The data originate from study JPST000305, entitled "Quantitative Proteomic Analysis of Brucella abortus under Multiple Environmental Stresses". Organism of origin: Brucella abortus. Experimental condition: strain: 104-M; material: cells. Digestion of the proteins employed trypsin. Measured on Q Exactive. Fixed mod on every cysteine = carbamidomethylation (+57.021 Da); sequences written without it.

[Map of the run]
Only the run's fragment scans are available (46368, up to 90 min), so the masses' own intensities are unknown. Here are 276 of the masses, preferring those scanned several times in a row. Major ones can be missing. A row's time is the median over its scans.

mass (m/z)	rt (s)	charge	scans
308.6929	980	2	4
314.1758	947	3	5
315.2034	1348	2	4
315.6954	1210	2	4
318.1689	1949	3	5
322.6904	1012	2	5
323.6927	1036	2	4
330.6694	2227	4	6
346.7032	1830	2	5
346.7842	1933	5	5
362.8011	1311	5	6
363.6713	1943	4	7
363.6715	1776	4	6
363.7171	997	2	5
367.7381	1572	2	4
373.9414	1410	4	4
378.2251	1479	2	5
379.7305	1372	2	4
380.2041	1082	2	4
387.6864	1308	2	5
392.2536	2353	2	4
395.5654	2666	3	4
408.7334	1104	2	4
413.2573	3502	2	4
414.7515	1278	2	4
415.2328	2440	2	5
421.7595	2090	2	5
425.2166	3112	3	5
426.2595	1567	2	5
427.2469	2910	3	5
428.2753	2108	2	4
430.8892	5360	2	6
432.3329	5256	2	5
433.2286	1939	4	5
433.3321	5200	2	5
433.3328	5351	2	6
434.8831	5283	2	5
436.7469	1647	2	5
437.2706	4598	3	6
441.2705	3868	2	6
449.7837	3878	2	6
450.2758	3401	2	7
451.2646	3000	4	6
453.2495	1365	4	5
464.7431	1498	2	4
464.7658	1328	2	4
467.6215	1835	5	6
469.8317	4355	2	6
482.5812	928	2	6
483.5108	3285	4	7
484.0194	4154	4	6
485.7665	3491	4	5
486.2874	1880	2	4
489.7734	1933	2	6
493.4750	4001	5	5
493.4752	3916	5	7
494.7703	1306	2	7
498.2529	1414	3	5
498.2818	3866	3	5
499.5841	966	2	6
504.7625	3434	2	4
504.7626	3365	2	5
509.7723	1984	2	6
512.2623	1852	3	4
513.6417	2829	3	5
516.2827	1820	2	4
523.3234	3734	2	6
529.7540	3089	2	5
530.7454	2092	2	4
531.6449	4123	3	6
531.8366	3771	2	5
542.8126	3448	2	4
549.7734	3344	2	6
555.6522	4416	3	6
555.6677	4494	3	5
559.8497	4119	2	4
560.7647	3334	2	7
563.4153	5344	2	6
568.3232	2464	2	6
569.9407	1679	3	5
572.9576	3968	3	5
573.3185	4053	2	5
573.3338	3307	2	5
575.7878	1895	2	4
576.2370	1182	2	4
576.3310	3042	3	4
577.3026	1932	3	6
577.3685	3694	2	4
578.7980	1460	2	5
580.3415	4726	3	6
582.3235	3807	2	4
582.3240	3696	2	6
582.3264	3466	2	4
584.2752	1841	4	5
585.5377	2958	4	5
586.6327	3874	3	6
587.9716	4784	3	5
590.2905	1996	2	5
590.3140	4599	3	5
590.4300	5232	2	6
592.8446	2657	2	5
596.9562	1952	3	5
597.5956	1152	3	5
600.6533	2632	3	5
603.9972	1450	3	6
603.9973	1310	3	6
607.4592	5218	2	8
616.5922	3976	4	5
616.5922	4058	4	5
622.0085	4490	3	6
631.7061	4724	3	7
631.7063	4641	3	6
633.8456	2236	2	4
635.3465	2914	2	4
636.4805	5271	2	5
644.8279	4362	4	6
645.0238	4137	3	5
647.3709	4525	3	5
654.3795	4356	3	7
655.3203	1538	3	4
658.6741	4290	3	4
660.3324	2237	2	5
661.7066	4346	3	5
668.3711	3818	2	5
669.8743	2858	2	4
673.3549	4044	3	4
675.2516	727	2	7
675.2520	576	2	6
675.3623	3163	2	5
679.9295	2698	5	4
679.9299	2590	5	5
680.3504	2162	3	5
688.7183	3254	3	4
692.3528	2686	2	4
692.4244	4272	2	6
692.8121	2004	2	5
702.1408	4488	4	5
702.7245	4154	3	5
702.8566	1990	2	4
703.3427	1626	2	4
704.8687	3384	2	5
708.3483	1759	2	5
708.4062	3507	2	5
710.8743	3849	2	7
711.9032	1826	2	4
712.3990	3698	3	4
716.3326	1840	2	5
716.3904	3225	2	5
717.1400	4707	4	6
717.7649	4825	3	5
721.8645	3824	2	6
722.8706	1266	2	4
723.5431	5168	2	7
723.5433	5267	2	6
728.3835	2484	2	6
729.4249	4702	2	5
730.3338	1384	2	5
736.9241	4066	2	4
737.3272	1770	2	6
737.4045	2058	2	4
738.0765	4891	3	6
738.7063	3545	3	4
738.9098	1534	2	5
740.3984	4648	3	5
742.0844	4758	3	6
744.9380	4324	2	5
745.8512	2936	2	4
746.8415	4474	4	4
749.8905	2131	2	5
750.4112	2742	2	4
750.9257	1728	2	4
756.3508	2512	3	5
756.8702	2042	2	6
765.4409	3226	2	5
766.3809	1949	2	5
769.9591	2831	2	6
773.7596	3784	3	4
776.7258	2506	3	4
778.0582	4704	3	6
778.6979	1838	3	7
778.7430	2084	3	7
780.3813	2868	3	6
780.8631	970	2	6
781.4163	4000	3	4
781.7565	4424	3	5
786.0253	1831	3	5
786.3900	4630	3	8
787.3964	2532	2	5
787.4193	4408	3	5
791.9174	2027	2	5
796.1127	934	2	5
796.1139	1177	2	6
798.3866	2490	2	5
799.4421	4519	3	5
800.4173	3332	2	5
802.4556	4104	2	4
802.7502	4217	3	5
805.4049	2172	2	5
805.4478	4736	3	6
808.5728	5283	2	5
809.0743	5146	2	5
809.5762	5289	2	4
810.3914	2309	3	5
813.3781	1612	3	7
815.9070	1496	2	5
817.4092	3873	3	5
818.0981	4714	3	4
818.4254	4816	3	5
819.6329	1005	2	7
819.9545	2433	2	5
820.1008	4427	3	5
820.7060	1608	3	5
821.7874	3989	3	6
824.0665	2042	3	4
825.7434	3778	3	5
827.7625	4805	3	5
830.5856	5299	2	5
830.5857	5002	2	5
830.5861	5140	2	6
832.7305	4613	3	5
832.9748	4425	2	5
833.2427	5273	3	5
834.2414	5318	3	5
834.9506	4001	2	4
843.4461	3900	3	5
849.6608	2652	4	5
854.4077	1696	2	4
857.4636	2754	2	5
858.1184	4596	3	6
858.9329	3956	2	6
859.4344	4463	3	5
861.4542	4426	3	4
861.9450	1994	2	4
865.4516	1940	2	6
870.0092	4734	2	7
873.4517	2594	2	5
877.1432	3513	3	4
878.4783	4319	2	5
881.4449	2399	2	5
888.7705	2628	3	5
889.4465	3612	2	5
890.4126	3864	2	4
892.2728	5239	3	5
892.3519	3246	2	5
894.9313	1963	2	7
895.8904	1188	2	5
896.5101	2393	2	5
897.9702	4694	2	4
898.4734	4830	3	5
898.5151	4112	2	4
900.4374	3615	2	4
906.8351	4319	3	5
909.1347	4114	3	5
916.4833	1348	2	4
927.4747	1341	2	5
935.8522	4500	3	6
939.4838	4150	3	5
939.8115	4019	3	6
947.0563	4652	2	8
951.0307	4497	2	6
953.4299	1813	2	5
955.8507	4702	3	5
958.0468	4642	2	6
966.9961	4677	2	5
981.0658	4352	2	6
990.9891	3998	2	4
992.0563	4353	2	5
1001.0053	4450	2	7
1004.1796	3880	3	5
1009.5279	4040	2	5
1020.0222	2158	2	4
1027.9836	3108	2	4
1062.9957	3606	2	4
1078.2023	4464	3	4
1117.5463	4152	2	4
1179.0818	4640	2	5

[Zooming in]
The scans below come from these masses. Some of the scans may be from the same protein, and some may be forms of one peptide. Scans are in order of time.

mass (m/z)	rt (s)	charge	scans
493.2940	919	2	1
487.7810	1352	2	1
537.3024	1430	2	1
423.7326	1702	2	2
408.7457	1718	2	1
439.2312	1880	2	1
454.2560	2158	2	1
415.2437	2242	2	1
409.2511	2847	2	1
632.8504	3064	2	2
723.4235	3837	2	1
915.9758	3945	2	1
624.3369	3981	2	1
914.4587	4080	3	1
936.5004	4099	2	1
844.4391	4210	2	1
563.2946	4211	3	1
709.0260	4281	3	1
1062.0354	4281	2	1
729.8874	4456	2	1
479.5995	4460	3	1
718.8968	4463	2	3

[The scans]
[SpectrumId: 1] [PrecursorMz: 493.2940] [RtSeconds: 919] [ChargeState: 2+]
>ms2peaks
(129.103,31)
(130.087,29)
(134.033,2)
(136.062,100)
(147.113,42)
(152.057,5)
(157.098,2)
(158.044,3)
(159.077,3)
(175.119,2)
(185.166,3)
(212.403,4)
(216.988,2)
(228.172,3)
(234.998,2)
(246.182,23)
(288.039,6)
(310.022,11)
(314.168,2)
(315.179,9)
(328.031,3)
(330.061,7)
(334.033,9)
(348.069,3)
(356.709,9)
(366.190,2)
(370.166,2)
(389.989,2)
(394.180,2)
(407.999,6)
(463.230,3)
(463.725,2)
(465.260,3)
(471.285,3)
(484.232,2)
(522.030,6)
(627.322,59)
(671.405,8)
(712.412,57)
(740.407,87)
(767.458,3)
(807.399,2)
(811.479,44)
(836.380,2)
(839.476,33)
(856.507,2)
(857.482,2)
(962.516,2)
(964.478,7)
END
Annotation: [(147.113, "y1 +K"), (246.182, "y2 +V"), (671.405, "y7"), (159.077, "b2 +TG"), (315.179, "b3 +R"), (627.322, "b7"), (314.168, "b7++"), (740.407, "b8 +I"), (839.476, "b9 +V"), (129.103, "y1-H2O"), (130.087, "y1-NH3"), (228.172, "y2-H2O"), (712.412, "a8"), (811.479, "a9")]
Call: TGRPSAGIVK
Chance of being right: 99%
Source protein: Lipoprotein (BruAb1_1786, Q57B81)

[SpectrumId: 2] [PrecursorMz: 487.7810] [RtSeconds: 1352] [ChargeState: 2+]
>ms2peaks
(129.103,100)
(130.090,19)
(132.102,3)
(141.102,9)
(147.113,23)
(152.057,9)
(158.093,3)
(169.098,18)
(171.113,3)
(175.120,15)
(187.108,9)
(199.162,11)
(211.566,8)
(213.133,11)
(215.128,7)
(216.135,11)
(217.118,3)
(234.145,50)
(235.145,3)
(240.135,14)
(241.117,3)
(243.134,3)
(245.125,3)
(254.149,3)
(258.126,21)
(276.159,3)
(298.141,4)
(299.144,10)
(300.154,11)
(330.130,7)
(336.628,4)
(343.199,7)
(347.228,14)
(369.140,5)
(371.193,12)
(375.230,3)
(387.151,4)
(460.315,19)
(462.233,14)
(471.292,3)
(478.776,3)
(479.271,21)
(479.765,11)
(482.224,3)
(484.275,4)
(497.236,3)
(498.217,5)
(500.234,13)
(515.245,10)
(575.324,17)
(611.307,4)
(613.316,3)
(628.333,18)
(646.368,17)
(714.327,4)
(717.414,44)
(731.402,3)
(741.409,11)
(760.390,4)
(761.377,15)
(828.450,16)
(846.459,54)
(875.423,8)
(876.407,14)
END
Annotation: [(147.113, "y1 +K"), (234.145, "y2 +S"), (347.228, "y3 +L"), (460.315, "y4 +L"), (646.368, "y6 +AD"), (717.414, "y7 +A"), (846.459, "y8 +E"), (515.245, "b5"), (258.126, "b5++"), (628.333, "b6 +L"), (741.409, "b7 +L"), (828.450, "b8 +S"), (129.103, "y1-H2O"), (216.135, "y2-H2O"), (217.118, "y2-NH3"), (240.135, "b2-H2O"), (241.117, "b2-NH3"), (497.236, "b5-H2O"), (498.217, "b5-NH3"), (611.307, "b6-NH3"), (478.776, "prec-H2O++"), (479.271, "prec-NH3++"), (300.154, "ADL internal"), (371.193, "AADL internal"), (387.151, "EAAD internal")]
Call: KEAADLLSK
Chance of being right: 99%
Source protein: aldehyde dehydrogenase (NAD(+)) (BruAb2_0325, Q579C7)

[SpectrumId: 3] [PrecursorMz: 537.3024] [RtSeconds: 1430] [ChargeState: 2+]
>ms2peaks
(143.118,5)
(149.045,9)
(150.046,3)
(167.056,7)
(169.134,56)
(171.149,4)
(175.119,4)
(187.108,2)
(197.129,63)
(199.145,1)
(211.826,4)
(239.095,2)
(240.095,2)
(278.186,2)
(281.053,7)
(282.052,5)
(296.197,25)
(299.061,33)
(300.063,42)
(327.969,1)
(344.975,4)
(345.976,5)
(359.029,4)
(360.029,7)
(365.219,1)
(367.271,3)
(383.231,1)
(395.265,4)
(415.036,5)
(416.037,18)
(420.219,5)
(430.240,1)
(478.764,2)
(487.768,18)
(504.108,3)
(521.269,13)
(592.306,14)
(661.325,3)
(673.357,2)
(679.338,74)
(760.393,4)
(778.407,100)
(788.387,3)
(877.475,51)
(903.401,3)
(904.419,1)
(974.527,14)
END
Annotation: [(175.119, "y1 +R"), (420.219, "y4 +GST"), (521.269, "y5 +T"), (592.306, "y6 +A"), (679.338, "y7 +S"), (778.407, "y8 +V"), (877.475, "y9 +V"), (974.527, "y10 +P"), (487.768, "y10++"), (197.129, "b2 +VP"), (296.197, "b3 +V"), (395.265, "b4 +V"), (661.325, "y7-H2O"), (760.393, "y8-H2O"), (430.240, "y9-H2O++"), (478.764, "y10-H2O++"), (278.186, "b3-H2O"), (169.134, "a2"), (367.271, "a4"), (171.149, "VV-CO internal"), (187.108, "VS internal"), (199.145, "VV internal"), (383.231, "PVVS internal")]
Call: VPVVSATGSTR
Chance of being right: 99%
Source protein: aldehyde dehydrogenase (NAD(+)) (BruAb2_0325, Q579C7)

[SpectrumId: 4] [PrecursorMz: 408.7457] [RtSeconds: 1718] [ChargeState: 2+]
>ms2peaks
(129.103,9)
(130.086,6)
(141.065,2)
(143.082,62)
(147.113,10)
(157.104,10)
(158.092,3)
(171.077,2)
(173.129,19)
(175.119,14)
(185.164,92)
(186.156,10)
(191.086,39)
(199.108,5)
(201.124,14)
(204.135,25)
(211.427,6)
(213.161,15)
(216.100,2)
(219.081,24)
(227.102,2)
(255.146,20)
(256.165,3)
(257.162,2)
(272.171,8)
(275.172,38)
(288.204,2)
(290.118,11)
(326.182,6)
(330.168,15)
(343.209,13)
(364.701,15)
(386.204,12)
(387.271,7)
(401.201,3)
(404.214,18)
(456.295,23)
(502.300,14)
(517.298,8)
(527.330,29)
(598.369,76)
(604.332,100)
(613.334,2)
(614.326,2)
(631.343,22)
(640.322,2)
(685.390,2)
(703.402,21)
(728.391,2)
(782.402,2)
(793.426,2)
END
Annotation: [(147.113, "y1 +K"), (204.135, "y2 +G"), (275.172, "y3 +A"), (404.214, "y4 +E"), (517.298, "y5 +L"), (604.332, "y6 +S"), (703.402, "y7 +V"), (213.161, "b2 +LV"), (129.103, "y1-H2O"), (130.086, "y1-NH3"), (257.162, "y3-H2O"), (386.204, "y4-H2O"), (685.390, "y7-H2O"), (185.164, "a2"), (173.129, "SL-CO internal"), (201.124, "SL internal"), (330.168, "SLE internal"), (401.201, "SLEA internal")]
Call: LVSLEAGK
Chance of being right: 99%
Source protein: aldehyde dehydrogenase (NAD(+)) (BruAb2_0325, Q579C7)
Probably mixed in: SMAALAPR (2+), giving y1 175.119, b2 219.081, y2 272.171, b3 290.118, y3 343.209, y4 456.295, y5 527.330, y6 598.369

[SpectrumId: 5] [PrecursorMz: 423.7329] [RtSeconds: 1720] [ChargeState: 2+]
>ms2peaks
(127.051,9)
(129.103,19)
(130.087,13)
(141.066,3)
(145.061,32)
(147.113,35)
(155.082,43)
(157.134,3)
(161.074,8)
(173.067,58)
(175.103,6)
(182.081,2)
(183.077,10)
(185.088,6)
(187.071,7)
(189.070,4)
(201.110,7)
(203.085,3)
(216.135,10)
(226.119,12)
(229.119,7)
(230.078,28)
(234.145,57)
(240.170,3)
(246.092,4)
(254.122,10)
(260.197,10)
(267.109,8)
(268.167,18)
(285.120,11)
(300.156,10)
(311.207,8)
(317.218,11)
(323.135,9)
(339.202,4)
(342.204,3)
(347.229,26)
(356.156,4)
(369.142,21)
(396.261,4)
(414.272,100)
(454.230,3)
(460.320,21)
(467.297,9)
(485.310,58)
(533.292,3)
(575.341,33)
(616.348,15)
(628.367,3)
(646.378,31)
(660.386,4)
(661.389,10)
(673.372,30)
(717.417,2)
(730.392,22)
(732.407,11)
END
Relative to scan 2, the neutral mass is about 128.10 Da lighter. Recurring here: that scan's y1, y2, y3, y6 and y7.
Annotation: [(147.113, "y1 +K"), (234.145, "y2 +S"), (347.229, "y3 +L"), (575.341, "y5 +DL"), (646.378, "y6 +A"), (717.417, "y7 +A"), (129.103, "y1-H2O"), (130.087, "y1-NH3"), (216.135, "y2-H2O"), (628.367, "y6-H2O"), (183.077, "b2-H2O"), (369.142, "b4-H2O"), (300.156, "ADL internal"), (342.204, "DLL internal")]
Call: EAADLLSK
Chance of being right: 99%
Source protein: aldehyde dehydrogenase (NAD(+)) (BruAb2_0325, Q579C7)

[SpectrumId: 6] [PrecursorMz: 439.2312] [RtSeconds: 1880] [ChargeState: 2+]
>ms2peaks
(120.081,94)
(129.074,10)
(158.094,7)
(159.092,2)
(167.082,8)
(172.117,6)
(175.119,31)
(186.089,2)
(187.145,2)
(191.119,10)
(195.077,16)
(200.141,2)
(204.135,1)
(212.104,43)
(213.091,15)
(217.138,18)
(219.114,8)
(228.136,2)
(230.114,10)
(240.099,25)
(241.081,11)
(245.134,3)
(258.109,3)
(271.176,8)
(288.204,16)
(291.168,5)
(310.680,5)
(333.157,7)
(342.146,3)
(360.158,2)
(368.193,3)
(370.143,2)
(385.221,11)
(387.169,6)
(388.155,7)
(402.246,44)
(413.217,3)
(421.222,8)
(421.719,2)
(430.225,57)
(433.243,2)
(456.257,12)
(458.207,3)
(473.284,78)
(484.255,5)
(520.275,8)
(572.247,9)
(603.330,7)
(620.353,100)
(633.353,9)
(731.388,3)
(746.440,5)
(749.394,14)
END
Annotation: [(175.119, "y1 +R"), (288.204, "y2 +L"), (402.246, "y3 +N"), (473.284, "y4 +A"), (620.353, "y5 +F"), (310.680, "y5++"), (749.394, "y6 +E"), (258.109, "b2 +QE"), (158.094, "y1-NH3"), (271.176, "y2-NH3"), (385.221, "y3-NH3"), (456.257, "y4-NH3"), (603.330, "y5-NH3"), (731.388, "y6-H2O"), (240.099, "b2-H2O"), (241.081, "b2-NH3"), (387.169, "b3-H2O"), (388.155, "b3-NH3"), (458.207, "b4-H2O"), (572.247, "b5-H2O"), (230.114, "a2"), (430.225, "prec-H2O++"), (186.089, "AN internal"), (191.119, "FA-CO internal"), (200.141, "NL-CO internal"), (219.114, "FA internal"), (228.136, "NL internal"), (333.157, "FAN internal"), (120.081, "imm. F")]
Call: QEFANLR
Chance of being right: 99%
Source protein: Lipoprotein (BruAb1_1786, Q57B81)

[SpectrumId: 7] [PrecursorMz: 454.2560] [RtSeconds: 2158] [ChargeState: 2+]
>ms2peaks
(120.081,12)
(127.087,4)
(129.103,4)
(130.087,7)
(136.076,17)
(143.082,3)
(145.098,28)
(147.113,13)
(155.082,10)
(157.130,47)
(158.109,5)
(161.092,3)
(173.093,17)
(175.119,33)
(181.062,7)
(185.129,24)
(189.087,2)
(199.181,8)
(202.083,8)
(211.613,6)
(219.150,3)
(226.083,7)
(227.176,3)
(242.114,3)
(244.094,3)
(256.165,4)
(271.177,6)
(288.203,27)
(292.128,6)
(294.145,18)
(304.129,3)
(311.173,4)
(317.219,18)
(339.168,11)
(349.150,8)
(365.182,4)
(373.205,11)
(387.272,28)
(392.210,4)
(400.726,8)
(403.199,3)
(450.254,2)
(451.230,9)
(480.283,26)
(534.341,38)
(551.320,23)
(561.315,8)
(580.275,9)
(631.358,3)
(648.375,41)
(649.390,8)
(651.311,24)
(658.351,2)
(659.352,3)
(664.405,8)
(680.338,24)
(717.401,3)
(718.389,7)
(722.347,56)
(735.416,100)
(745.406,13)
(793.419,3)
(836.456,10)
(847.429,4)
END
Annotation: [(175.119, "y1 +R"), (288.203, "y2 +L"), (387.272, "y3 +V"), (534.341, "y4 +F"), (735.416, "y6 +SN"), (836.456, "y7 +T"), (173.093, "b2 +AT"), (271.177, "y2-NH3"), (631.358, "y5-NH3"), (717.401, "y6-H2O"), (718.389, "y6-NH3"), (155.082, "b2-H2O"), (242.114, "b3-H2O"), (145.098, "a2"), (161.092, "TS-CO internal"), (189.087, "TS internal"), (202.083, "SN internal"), (349.150, "SNF internal"), (120.081, "imm. F")]
Call: ATSNFVLR
Chance of being right: 99%
Source protein: Lipoprotein (BruAb1_1786, Q57B81)
Probably mixed in: ALAAEFER (2+), giving b2 185.129, b3 256.165, y3 451.230, y4 580.275, y5 651.311, y6 722.347

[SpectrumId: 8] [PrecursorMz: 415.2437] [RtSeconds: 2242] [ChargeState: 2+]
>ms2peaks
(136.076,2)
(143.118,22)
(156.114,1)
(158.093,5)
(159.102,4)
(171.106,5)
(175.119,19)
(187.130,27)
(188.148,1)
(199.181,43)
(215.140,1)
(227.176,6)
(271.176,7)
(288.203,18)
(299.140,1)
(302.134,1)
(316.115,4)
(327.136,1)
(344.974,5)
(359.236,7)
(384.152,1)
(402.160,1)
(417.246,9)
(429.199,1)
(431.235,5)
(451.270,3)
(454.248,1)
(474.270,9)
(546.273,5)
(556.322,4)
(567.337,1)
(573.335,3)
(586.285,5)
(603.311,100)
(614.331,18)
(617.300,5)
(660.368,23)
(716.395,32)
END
Annotation: [(175.119, "y1 +R"), (288.203, "y2 +L"), (417.246, "y3 +E"), (603.311, "y5 +GE"), (716.395, "y6 +L"), (227.176, "b2 +LL"), (158.093, "y1-NH3"), (271.176, "y2-NH3"), (586.285, "y5-NH3"), (199.181, "a2"), (316.115, "GEE internal"), (429.199, "LGEE internal")]
Call: LLGEELR
Chance of being right: 99%
Source protein: aldehyde dehydrogenase (NAD(+)) (BruAb2_0325, Q579C7)

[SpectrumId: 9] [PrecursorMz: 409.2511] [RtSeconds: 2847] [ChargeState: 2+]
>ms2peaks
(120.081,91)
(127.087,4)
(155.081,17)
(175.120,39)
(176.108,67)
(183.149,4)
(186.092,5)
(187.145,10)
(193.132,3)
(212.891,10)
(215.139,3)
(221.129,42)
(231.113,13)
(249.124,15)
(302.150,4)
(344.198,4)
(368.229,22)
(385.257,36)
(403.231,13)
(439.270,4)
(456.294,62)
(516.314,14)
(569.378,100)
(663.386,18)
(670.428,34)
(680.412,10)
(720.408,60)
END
Annotation: [(175.120, "y1 +R"), (385.257, "y3 +PL"), (456.294, "y4 +A"), (569.378, "y5 +I"), (670.428, "y6 +T"), (249.124, "b2 +FT"), (368.229, "y3-NH3"), (439.270, "y4-NH3"), (231.113, "b2-H2O"), (344.198, "b3-H2O"), (221.129, "a2"), (187.145, "TI-CO internal"), (215.139, "TI internal"), (120.081, "imm. F")]
Call: FTIAPLR
Chance of being right: 99%
Source protein: Serine/threonine protein phosphatase (BruAb1_2096, Q57AE1)

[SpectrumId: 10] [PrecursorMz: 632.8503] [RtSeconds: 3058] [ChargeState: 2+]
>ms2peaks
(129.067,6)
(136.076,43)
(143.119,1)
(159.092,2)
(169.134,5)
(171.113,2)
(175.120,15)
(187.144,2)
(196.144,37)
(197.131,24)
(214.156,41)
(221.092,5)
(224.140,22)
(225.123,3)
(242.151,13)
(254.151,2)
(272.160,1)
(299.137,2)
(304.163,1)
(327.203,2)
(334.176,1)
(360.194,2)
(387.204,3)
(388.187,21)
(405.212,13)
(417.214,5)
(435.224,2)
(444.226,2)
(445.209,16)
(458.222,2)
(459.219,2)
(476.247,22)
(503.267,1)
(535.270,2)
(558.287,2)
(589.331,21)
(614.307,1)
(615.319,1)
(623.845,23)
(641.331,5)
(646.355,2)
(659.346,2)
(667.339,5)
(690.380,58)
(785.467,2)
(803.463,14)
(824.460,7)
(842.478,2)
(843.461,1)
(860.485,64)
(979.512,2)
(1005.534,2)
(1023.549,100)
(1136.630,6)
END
Annotation: [(175.120, "y1 +R"), (304.163, "y2 +E"), (476.247, "y4 +AT"), (589.331, "y5 +I"), (690.380, "y6 +T"), (803.463, "y7 +L"), (1023.549, "y9 +YG"), (1136.630, "y10 +L"), (242.151, "b2 +QL"), (405.212, "b3 +Y"), (860.485, "b8"), (459.219, "y4-NH3"), (1005.534, "y9-H2O"), (503.267, "y9-H2O++"), (224.140, "b2-H2O"), (225.123, "b2-NH3"), (387.204, "b3-H2O"), (388.187, "b3-NH3"), (444.226, "b4-H2O"), (445.209, "b4-NH3"), (558.287, "b5-NH3"), (659.346, "b6-NH3"), (842.478, "b8-H2O"), (843.461, "b8-NH3"), (214.156, "a2"), (623.845, "prec-H2O++"), (143.119, "GL-CO internal"), (171.113, "GL internal"), (221.092, "YG internal"), (254.151, "GLT-H2O internal"), (272.160, "GLT internal"), (334.176, "LYG internal"), (435.224, "YGLT internal"), (136.076, "imm. Y")]
Call: QLYGLTIATER
Chance of being right: 99%
Source protein: aldehyde dehydrogenase (NAD(+)) (BruAb2_0325, Q579C7)

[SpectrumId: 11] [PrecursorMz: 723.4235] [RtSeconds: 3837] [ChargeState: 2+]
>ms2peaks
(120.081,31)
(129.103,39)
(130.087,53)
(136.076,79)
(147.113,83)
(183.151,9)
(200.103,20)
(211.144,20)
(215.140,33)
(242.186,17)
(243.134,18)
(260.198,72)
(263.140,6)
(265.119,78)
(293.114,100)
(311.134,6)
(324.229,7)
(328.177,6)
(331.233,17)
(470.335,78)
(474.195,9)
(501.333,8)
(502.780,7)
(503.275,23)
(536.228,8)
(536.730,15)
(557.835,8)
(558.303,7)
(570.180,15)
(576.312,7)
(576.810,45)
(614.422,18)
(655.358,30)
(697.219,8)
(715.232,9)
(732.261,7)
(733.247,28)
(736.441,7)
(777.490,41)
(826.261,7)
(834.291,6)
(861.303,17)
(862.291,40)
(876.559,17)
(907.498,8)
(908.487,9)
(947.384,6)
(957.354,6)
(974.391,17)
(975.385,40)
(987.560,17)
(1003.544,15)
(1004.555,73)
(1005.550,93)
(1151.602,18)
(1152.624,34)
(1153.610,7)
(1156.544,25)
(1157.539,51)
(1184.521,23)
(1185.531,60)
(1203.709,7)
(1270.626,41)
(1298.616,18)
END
Annotation: [(147.113, "y1 +K"), (260.198, "y2 +L"), (331.233, "y3 +A"), (501.333, "y5 +AV"), (614.422, "y6 +L"), (777.490, "y7 +Y"), (876.559, "y8 +V"), (1203.709, "y11 +AQQ"), (243.134, "b2 +EL"), (129.103, "y1-H2O"), (130.087, "y1-NH3"), (242.186, "y2-H2O"), (215.140, "a2"), (136.076, "imm. Y")]
Call: ELAQQVYLAVALK
Chance of being right: 99%
Source protein: Lipoprotein (BruAb1_1786, Q57B81)

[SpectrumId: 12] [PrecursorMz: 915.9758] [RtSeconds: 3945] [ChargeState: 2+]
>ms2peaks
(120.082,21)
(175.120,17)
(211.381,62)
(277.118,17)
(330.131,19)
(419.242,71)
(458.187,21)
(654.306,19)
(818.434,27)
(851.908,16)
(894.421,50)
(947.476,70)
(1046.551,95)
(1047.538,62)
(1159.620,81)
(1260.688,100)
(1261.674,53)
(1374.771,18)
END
Annotation: [(175.120, "y1 +R"), (419.242, "y3 +PF"), (818.434, "y6 +YHV"), (947.476, "y7 +E"), (1046.551, "y8 +V"), (1159.620, "y9 +L"), (1260.688, "y10 +T"), (458.187, "b5"), (654.306, "b7-H2O"), (330.131, "AEE internal"), (120.082, "imm. F")]
Call: GAEEALTLVEYHVPFR
Chance of being right: 99%
Source protein: uroporphyrinogen-III C-methyltransferase (cobA, Q57CK1)

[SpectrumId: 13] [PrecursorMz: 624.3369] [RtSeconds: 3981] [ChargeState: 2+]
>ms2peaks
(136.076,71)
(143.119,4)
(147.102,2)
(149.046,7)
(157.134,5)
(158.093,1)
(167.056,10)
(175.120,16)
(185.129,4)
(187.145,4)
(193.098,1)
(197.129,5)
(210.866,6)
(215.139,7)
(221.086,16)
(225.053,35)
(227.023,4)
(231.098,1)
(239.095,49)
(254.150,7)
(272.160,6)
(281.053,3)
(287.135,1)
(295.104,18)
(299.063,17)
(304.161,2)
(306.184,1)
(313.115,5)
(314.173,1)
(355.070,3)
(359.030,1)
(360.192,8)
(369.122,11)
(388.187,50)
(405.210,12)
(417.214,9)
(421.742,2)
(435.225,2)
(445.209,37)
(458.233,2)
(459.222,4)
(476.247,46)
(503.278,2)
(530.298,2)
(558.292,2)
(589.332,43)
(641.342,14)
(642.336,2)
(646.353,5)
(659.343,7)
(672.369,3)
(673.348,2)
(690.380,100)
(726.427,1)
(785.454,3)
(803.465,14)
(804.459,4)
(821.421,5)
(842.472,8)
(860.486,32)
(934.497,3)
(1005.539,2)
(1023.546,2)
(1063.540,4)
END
Compared with scan 10, the neutral mass is about 17.03 Da lighter. The peaks in common include that scan's y1, y2, y4, y5, y6, y7 and y9. Shifted by that mass: scan 10's b3 to 388.187.
Annotation: [(175.120, "y1 +R"), (304.161, "y2 +E"), (405.210, "y3 +T"), (476.247, "y4 +A"), (589.332, "y5 +I"), (690.380, "y6 +T"), (803.465, "y7 +L"), (860.486, "y8 +G"), (1023.546, "y9 +Y"), (388.187, "b3 +(-17.03)-QLY"), (445.209, "b4 +G"), (558.292, "b5 +L"), (659.343, "b6 +T"), (158.093, "y1-NH3"), (287.135, "y2-NH3"), (458.233, "y4-H2O"), (459.222, "y4-NH3"), (672.369, "y6-H2O"), (673.348, "y6-NH3"), (785.454, "y7-H2O"), (842.472, "y8-H2O"), (421.742, "y8-H2O++"), (1005.539, "y9-H2O"), (503.278, "y9-H2O++"), (197.129, "a2"), (360.192, "a3"), (417.214, "a4"), (530.298, "a5"), (157.134, "IA-CO internal"), (185.129, "IA internal"), (187.145, "LT-CO internal"), (215.139, "LT internal"), (231.098, "TE internal"), (254.150, "GLT-H2O internal"), (272.160, "GLT internal"), (435.225, "YGLT internal"), (136.076, "imm. Y")]
Call: (-17.03)-QLYGLTIATER
Chance of being right: 99%
Source protein: aldehyde dehydrogenase (NAD(+)) (BruAb2_0325, Q579C7)

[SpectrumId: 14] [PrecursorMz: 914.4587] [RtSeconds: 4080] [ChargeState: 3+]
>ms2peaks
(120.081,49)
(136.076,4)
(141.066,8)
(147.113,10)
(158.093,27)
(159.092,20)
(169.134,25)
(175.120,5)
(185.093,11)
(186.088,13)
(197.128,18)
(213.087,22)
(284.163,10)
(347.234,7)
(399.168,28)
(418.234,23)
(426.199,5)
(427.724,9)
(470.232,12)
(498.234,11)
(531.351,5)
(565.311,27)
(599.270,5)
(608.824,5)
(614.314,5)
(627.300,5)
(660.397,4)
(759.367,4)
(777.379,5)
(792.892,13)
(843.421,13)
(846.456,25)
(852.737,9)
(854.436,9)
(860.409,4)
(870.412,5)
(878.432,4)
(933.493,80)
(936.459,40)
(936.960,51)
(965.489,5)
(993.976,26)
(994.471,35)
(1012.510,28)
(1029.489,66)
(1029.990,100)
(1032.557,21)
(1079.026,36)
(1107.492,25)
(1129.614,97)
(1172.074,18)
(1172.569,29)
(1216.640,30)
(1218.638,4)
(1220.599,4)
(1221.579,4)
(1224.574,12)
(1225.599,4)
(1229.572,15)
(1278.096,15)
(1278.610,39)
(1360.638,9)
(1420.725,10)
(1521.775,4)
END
Annotation: [(147.113, "y1 +K"), (347.234, "y3 +SI"), (531.351, "y5 +IA"), (660.397, "y6 +E"), (846.456, "y8 +GE"), (933.493, "y9 +S"), (1032.557, "y10 +V"), (1129.614, "y11 +P"), (565.311, "y11++"), (1216.640, "y12 +S"), (608.824, "y12++"), (1420.725, "y14 +GF"), (1521.775, "y15 +T"), (614.314, "b7"), (777.379, "b8 +Y"), (878.432, "b9 +T"), (1107.492, "b12 +GGD"), (1220.599, "b13 +L"), (759.367, "b8-H2O"), (860.409, "b9-H2O"), (1360.638, "b15-H2O"), (284.163, "SPV internal"), (599.270, "PVSGEE internal"), (120.081, "imm. F"), (136.076, "imm. Y")]
Call: LGVDASAYTGGDLTGFSPVSGEEIASIK
Chance of being right: 99%
Source protein: aldehyde dehydrogenase (NAD(+)) (BruAb2_0325, Q579C7)

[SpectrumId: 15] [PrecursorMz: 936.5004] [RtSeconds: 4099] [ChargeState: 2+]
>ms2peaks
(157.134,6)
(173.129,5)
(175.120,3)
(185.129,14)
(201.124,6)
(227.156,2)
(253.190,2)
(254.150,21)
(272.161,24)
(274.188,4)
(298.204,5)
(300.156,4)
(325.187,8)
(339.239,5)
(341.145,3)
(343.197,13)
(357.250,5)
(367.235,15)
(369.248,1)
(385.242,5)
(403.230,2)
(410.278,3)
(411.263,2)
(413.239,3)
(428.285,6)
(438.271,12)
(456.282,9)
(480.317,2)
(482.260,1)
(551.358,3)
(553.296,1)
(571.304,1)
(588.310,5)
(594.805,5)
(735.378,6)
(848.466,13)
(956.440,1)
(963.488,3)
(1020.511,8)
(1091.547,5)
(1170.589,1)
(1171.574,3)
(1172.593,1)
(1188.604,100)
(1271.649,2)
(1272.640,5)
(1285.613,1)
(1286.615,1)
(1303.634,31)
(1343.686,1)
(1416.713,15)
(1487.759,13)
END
Annotation: [(175.120, "y1 +R"), (274.188, "y2 +V"), (403.230, "y3 +E"), (588.310, "y5 +GQ"), (735.378, "y6 +F"), (848.466, "y7 +I"), (963.488, "y8 +D"), (1020.511, "y9 +G"), (1091.547, "y10 +A"), (1188.604, "y11 +P"), (594.805, "y11++"), (1303.634, "y12 +D"), (1416.713, "y13 +I"), (1487.759, "y14 +A"), (185.129, "b2 +LA"), (272.161, "b3 +S"), (385.242, "b4 +I"), (456.282, "b5 +A"), (1170.589, "y11-H2O"), (1171.574, "y11-NH3"), (1285.613, "y12-H2O"), (254.150, "b3-H2O"), (367.235, "b4-H2O"), (438.271, "b5-H2O"), (551.358, "b6-H2O"), (157.134, "a2"), (357.250, "a4"), (428.285, "a5"), (173.129, "SI-CO internal"), (201.124, "SI internal"), (300.156, "AID internal"), (341.145, "DPAG internal"), (343.197, "ASIA internal"), (413.239, "IAID internal"), (1286.615, "y12-H2O iso1")]
Call: LASIAIDPAGDIFGQEVR
Chance of being right: 99%
Source protein: Lipoprotein (BruAb1_1786, Q57B81)

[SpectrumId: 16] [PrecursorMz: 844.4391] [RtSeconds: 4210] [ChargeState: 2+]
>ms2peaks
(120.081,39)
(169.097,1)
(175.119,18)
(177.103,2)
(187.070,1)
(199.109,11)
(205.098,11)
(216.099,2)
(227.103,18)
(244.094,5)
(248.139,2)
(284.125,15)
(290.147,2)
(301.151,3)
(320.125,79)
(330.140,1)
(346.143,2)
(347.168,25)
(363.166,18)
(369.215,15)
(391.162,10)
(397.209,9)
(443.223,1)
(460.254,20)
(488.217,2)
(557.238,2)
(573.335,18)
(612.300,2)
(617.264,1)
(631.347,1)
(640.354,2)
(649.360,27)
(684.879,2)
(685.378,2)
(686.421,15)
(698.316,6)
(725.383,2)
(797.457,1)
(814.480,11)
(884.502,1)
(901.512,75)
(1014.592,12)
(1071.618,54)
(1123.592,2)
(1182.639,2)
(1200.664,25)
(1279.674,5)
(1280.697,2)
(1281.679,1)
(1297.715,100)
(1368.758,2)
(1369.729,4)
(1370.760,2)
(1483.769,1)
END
Annotation: [(175.119, "y1 +R"), (290.147, "y2 +D"), (347.168, "y3 +G"), (460.254, "y4 +L"), (573.335, "y5 +L"), (686.421, "y6 +L"), (814.480, "y7 +Q"), (901.512, "y8 +S"), (1014.592, "y9 +I"), (1071.618, "y10 +G"), (1200.664, "y11 +E"), (1297.715, "y12 +P"), (649.360, "y12++"), (1368.758, "y13 +A"), (684.879, "y13++"), (1483.769, "y14 +D"), (205.098, "b2 +FG"), (320.125, "b3 +D"), (391.162, "b4 +A"), (488.217, "b5 +P"), (617.264, "b6 +E"), (330.140, "y3-NH3"), (443.223, "y4-NH3"), (797.457, "y7-NH3"), (1280.697, "y12-NH3"), (640.354, "y12-H2O++"), (177.103, "a2"), (363.166, "a4"), (169.097, "AP internal"), (187.070, "DA internal"), (199.109, "PE-CO internal"), (216.099, "SQ internal"), (227.103, "PE internal"), (244.094, "GDA internal"), (284.125, "DAP internal"), (397.209, "PEGI internal"), (612.300, "PEGISQ internal"), (120.081, "imm. F"), (685.378, "y13++ iso1")]
Call: FGDAPEGISQLLLGDR
Chance of being right: 99%
Source protein: aldehyde dehydrogenase (NAD(+)) (BruAb2_0325, Q579C7)

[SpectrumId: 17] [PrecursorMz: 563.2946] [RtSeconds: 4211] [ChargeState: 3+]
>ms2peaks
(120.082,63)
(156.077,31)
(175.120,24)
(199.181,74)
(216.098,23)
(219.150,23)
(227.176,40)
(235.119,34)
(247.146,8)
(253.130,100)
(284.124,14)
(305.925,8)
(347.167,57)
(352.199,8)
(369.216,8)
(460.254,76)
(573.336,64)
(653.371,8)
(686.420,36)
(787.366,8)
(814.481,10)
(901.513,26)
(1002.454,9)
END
Same neutral mass as scan 16, in a different charge state and at about the same time. Shared peaks include that scan's y1, y3, y4, y5, y6, y7 and y8.
Annotation: [(175.120, "y1 +R"), (347.167, "y3 +GD"), (460.254, "y4 +L"), (573.336, "y5 +L"), (686.420, "y6 +L"), (814.481, "y7 +Q"), (901.513, "y8 +S"), (787.366, "b8"), (1002.454, "b10 +SQ"), (199.181, "LL-CO internal"), (216.098, "SQ internal"), (227.176, "LL internal"), (284.124, "DAP internal"), (120.082, "imm. F")]
Call: FGDAPEGISQLLLGDR
Chance of being right: 90%
Source protein: aldehyde dehydrogenase (NAD(+)) (BruAb2_0325, Q579C7)

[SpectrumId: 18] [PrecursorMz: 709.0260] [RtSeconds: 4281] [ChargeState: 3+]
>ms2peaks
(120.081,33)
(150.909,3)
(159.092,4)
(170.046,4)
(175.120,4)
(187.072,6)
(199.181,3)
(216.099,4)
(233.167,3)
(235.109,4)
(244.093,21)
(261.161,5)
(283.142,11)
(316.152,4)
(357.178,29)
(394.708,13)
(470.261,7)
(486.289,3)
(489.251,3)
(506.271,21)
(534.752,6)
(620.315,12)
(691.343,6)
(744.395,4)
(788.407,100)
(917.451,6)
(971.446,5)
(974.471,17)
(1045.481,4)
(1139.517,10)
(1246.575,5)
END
Annotation: [(175.120, "y1 +R"), (506.271, "y4 +PAY"), (620.315, "y5 +N"), (788.407, "y7 +PA"), (394.708, "y7++"), (917.451, "y8 +E"), (974.471, "y9 +G"), (1246.575, "y13"), (244.093, "b2 +NE"), (357.178, "b3 +L"), (470.261, "b4 +I"), (489.251, "y4-NH3"), (216.099, "a2"), (187.072, "GE internal"), (233.167, "IF-CO internal"), (235.109, "FS internal"), (261.161, "IF internal"), (283.142, "PAN internal"), (120.081, "imm. F")]
Call: NELIFLFSGGAGEPANPAYR via the M+2 peak
Chance of being right: 99%
Source protein: Lipoprotein (BruAb1_1786, Q57B81)

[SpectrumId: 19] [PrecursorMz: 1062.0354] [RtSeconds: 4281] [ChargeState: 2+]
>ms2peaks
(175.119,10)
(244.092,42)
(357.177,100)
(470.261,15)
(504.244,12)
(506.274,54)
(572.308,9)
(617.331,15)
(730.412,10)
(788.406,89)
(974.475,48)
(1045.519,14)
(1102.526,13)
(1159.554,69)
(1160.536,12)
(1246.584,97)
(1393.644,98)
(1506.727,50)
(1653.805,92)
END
Annotation: [(175.119, "y1 +R"), (506.274, "y4 +PAY"), (788.406, "y7 +PAN"), (974.475, "y9 +GE"), (1045.519, "y10 +A"), (1102.526, "y11 +G"), (1159.554, "y12 +G"), (1246.584, "y13 +S"), (1393.644, "y14 +F"), (1506.727, "y15 +L"), (1653.805, "y16 +F"), (244.092, "b2 +NE"), (357.177, "b3 +L"), (470.261, "b4 +I"), (617.331, "b5 +F"), (730.412, "b6 +L")]
Call: NELIFLFSGGAGEPANPAYR
Chance of being right: 99%
Source protein: Lipoprotein (BruAb1_1786, Q57B81)

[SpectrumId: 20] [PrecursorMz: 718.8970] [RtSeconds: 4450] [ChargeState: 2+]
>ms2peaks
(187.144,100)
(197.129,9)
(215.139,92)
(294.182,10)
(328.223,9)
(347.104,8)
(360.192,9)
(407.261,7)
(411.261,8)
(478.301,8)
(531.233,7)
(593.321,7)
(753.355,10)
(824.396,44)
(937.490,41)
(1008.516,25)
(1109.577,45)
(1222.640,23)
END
Annotation: [(294.182, "y2 +FK"), (407.261, "y3 +I"), (478.301, "y4 +A"), (593.321, "y5 +D"), (753.355, "y6 +C"), (824.396, "y7 +A"), (937.490, "y8 +L"), (1008.516, "y9 +A"), (1109.577, "y10 +T"), (1222.640, "y11 +L"), (215.139, "b2 +TL"), (328.223, "b3 +L"), (197.129, "b2-H2O"), (411.261, "b4-H2O"), (187.144, "a2"), (347.104, "ACD internal")]
Call: TLLTALACDAIFK
Chance of being right: 99%
Source protein: aldehyde dehydrogenase (NAD(+)) (BruAb2_0325, Q579C7)

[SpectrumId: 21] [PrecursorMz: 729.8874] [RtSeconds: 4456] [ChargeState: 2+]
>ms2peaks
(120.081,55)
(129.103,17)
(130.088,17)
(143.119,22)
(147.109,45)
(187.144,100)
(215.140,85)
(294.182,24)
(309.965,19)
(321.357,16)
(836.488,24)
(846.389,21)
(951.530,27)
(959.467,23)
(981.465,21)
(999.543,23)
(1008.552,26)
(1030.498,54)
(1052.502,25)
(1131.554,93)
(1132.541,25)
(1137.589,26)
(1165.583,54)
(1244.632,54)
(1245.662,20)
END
Against scan 20, the neutral mass is about 21.98 Da heavier. Shared peaks include scan 20's b2 and y2. Moved by the same mass: scan 20's y7 to 846.389, y8 to 959.467, y9 to 1030.498, y10 to 1131.554, y11 to 1244.632.
Annotation: [(294.182, "y2 +FK"), (846.389, "y7"), (959.467, "y8 +L"), (1030.498, "y9 +A"), (1131.554, "y10 +T"), (1244.632, "y11 +L"), (215.140, "b2 +TL"), (981.465, "b9"), (1052.502, "b10 +A"), (1165.583, "b11 +I"), (129.103, "y1-H2O"), (130.088, "y1-NH3"), (187.144, "a2"), (1137.589, "a11"), (120.081, "imm. F")]
Call: TLLTALACDAIFK with a sodium ion in place of a proton (+21.982 Da); the site is not settled
Chance of being right: 90%
Source protein: aldehyde dehydrogenase (NAD(+)) (BruAb2_0325, Q579C7)

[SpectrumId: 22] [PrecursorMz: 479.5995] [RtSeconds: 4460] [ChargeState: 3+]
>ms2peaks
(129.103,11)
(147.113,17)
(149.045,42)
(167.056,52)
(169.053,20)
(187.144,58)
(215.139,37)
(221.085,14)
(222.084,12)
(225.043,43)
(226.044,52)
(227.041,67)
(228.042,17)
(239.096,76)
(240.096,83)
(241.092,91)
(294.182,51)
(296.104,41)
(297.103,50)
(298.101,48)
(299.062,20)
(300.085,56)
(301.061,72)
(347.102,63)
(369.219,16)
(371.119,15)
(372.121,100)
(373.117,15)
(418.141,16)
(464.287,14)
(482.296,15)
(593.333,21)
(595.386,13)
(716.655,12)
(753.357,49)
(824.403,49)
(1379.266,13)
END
The same neutral mass as scan 20, at another charge and at about the same time. Shared peaks include scan 20's b2, y2, y5, y6 and y7.
Annotation: [(147.113, "y1 +K"), (294.182, "y2 +F"), (593.333, "y5 +DAI"), (753.357, "y6 +C"), (824.403, "y7 +A"), (215.139, "b2 +TL"), (129.103, "y1-H2O"), (482.296, "b5-H2O"), (595.386, "b6-H2O"), (187.144, "a2"), (347.102, "ACD internal"), (418.141, "ACDA internal")]
Call: TLLTALACDAIFK
Chance of being right: 99%
Source protein: aldehyde dehydrogenase (NAD(+)) (BruAb2_0325, Q579C7)

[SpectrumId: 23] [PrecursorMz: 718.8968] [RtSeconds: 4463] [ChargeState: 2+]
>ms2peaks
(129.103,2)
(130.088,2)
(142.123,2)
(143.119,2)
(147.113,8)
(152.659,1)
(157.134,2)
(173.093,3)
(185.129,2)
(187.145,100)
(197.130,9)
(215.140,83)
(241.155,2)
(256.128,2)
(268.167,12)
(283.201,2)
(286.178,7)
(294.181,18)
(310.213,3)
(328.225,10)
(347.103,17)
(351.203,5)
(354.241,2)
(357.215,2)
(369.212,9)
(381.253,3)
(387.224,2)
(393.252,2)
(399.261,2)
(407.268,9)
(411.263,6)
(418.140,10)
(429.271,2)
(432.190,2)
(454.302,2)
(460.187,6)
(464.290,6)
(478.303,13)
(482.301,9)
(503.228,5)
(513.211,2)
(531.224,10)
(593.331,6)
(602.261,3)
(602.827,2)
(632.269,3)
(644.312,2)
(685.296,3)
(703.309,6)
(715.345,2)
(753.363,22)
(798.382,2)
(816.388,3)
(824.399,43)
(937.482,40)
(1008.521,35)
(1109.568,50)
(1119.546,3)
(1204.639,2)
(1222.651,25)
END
Same precursor as scan 20 and at about the same time. The peaks in common include scan 20's y4, y5, y6, y7, y8, y9, y10 and y11.
Annotation: [(147.113, "y1 +K"), (294.181, "y2 +F"), (407.268, "y3 +I"), (478.303, "y4 +A"), (593.331, "y5 +D"), (753.363, "y6 +C"), (824.399, "y7 +A"), (937.482, "y8 +L"), (1008.521, "y9 +A"), (1109.568, "y10 +T"), (1222.651, "y11 +L"), (215.140, "b2 +TL"), (328.225, "b3 +L"), (429.271, "b4 +T"), (129.103, "y1-H2O"), (130.088, "y1-NH3"), (1204.639, "y11-H2O"), (602.827, "y11-H2O++"), (197.130, "b2-H2O"), (310.213, "b3-H2O"), (411.263, "b4-H2O"), (482.301, "b5-H2O"), (187.145, "a2"), (157.134, "AL-CO internal"), (173.093, "TA internal"), (185.129, "AL internal"), (268.167, "LTA-H2O internal"), (286.178, "LTA internal"), (347.103, "ACD internal"), (357.215, "TALA internal"), (399.261, "LLTA internal"), (418.140, "ACDA internal"), (460.187, "LACD internal")]
Call: TLLTALACDAIFK
Chance of being right: 99%
Source protein: aldehyde dehydrogenase (NAD(+)) (BruAb2_0325, Q579C7)

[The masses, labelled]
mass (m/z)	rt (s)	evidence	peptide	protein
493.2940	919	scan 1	TGRPSAGIVK	Lipoprotein (Q57B81)
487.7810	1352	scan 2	KEAADLLSK	aldehyde dehydrogenase (NAD(+)) (Q579C7)
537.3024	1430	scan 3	VPVVSATGSTR	aldehyde dehydrogenase (NAD(+)) (Q579C7)
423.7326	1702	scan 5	EAADLLSK	aldehyde dehydrogenase (NAD(+)) (Q579C7)
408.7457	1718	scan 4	LVSLEAGK	aldehyde dehydrogenase (NAD(+)) (Q579C7)
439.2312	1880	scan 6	QEFANLR	Lipoprotein (Q57B81)
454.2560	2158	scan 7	ATSNFVLR	Lipoprotein (Q57B81)
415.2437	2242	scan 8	LLGEELR	aldehyde dehydrogenase (NAD(+)) (Q579C7)
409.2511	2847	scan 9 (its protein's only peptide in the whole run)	FTIAPLR	Serine/threonine protein phosphatase (Q57AE1) (rests on one peptide)
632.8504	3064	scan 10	QLYGLTIATER	aldehyde dehydrogenase (NAD(+)) (Q579C7)
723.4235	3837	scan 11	ELAQQVYLAVALK	Lipoprotein (Q57B81)
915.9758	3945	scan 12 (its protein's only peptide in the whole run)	GAEEALTLVEYHVPFR	cobA (rests on one peptide)
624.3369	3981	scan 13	(-17.03)-QLYGLTIATER	aldehyde dehydrogenase (NAD(+)) (Q579C7)
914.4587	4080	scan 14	LGVDASAYTGGDLTGFSPVSGEEIASIK	aldehyde dehydrogenase (NAD(+)) (Q579C7)
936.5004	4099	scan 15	LASIAIDPAGDIFGQEVR	Lipoprotein (Q57B81)
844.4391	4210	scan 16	FGDAPEGISQLLLGDR	aldehyde dehydrogenase (NAD(+)) (Q579C7)
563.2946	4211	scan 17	FGDAPEGISQLLLGDR	aldehyde dehydrogenase (NAD(+)) (Q579C7)
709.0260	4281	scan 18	NELIFLFSGGAGEPANPAYR via the M+2 peak	Lipoprotein (Q57B81)
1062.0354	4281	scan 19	NELIFLFSGGAGEPANPAYR	Lipoprotein (Q57B81)
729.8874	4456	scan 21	TLLTALACDAIFK with a sodium ion in place of a proton (+21.982 Da) (unlocalised)	aldehyde dehydrogenase (NAD(+)) (Q579C7)
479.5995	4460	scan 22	TLLTALACDAIFK	aldehyde dehydrogenase (NAD(+)) (Q579C7)
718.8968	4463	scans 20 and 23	TLLTALACDAIFK	aldehyde dehydrogenase (NAD(+)) (Q579C7)

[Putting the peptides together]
- Scans 1, 6, 7, 11, 15, 18 and 19: 6 peptides of Lipoprotein (BruAb1_1786, Q57B81). These scans cover residues 58-95, 119-136, 159-165 and 177-189 of its 193 residues.
- Scans 2, 3, 4, 5, 8, 10, 13, 14, 16, 17, 20, 21, 22 and 23: 9 peptides of aldehyde dehydrogenase (NAD(+)) (BruAb2_0325, Q579C7). These scans cover residues 12-48, 83-89, 98-105, 130-140, 190-202, 208-223 and 235-245 of its 500 residues.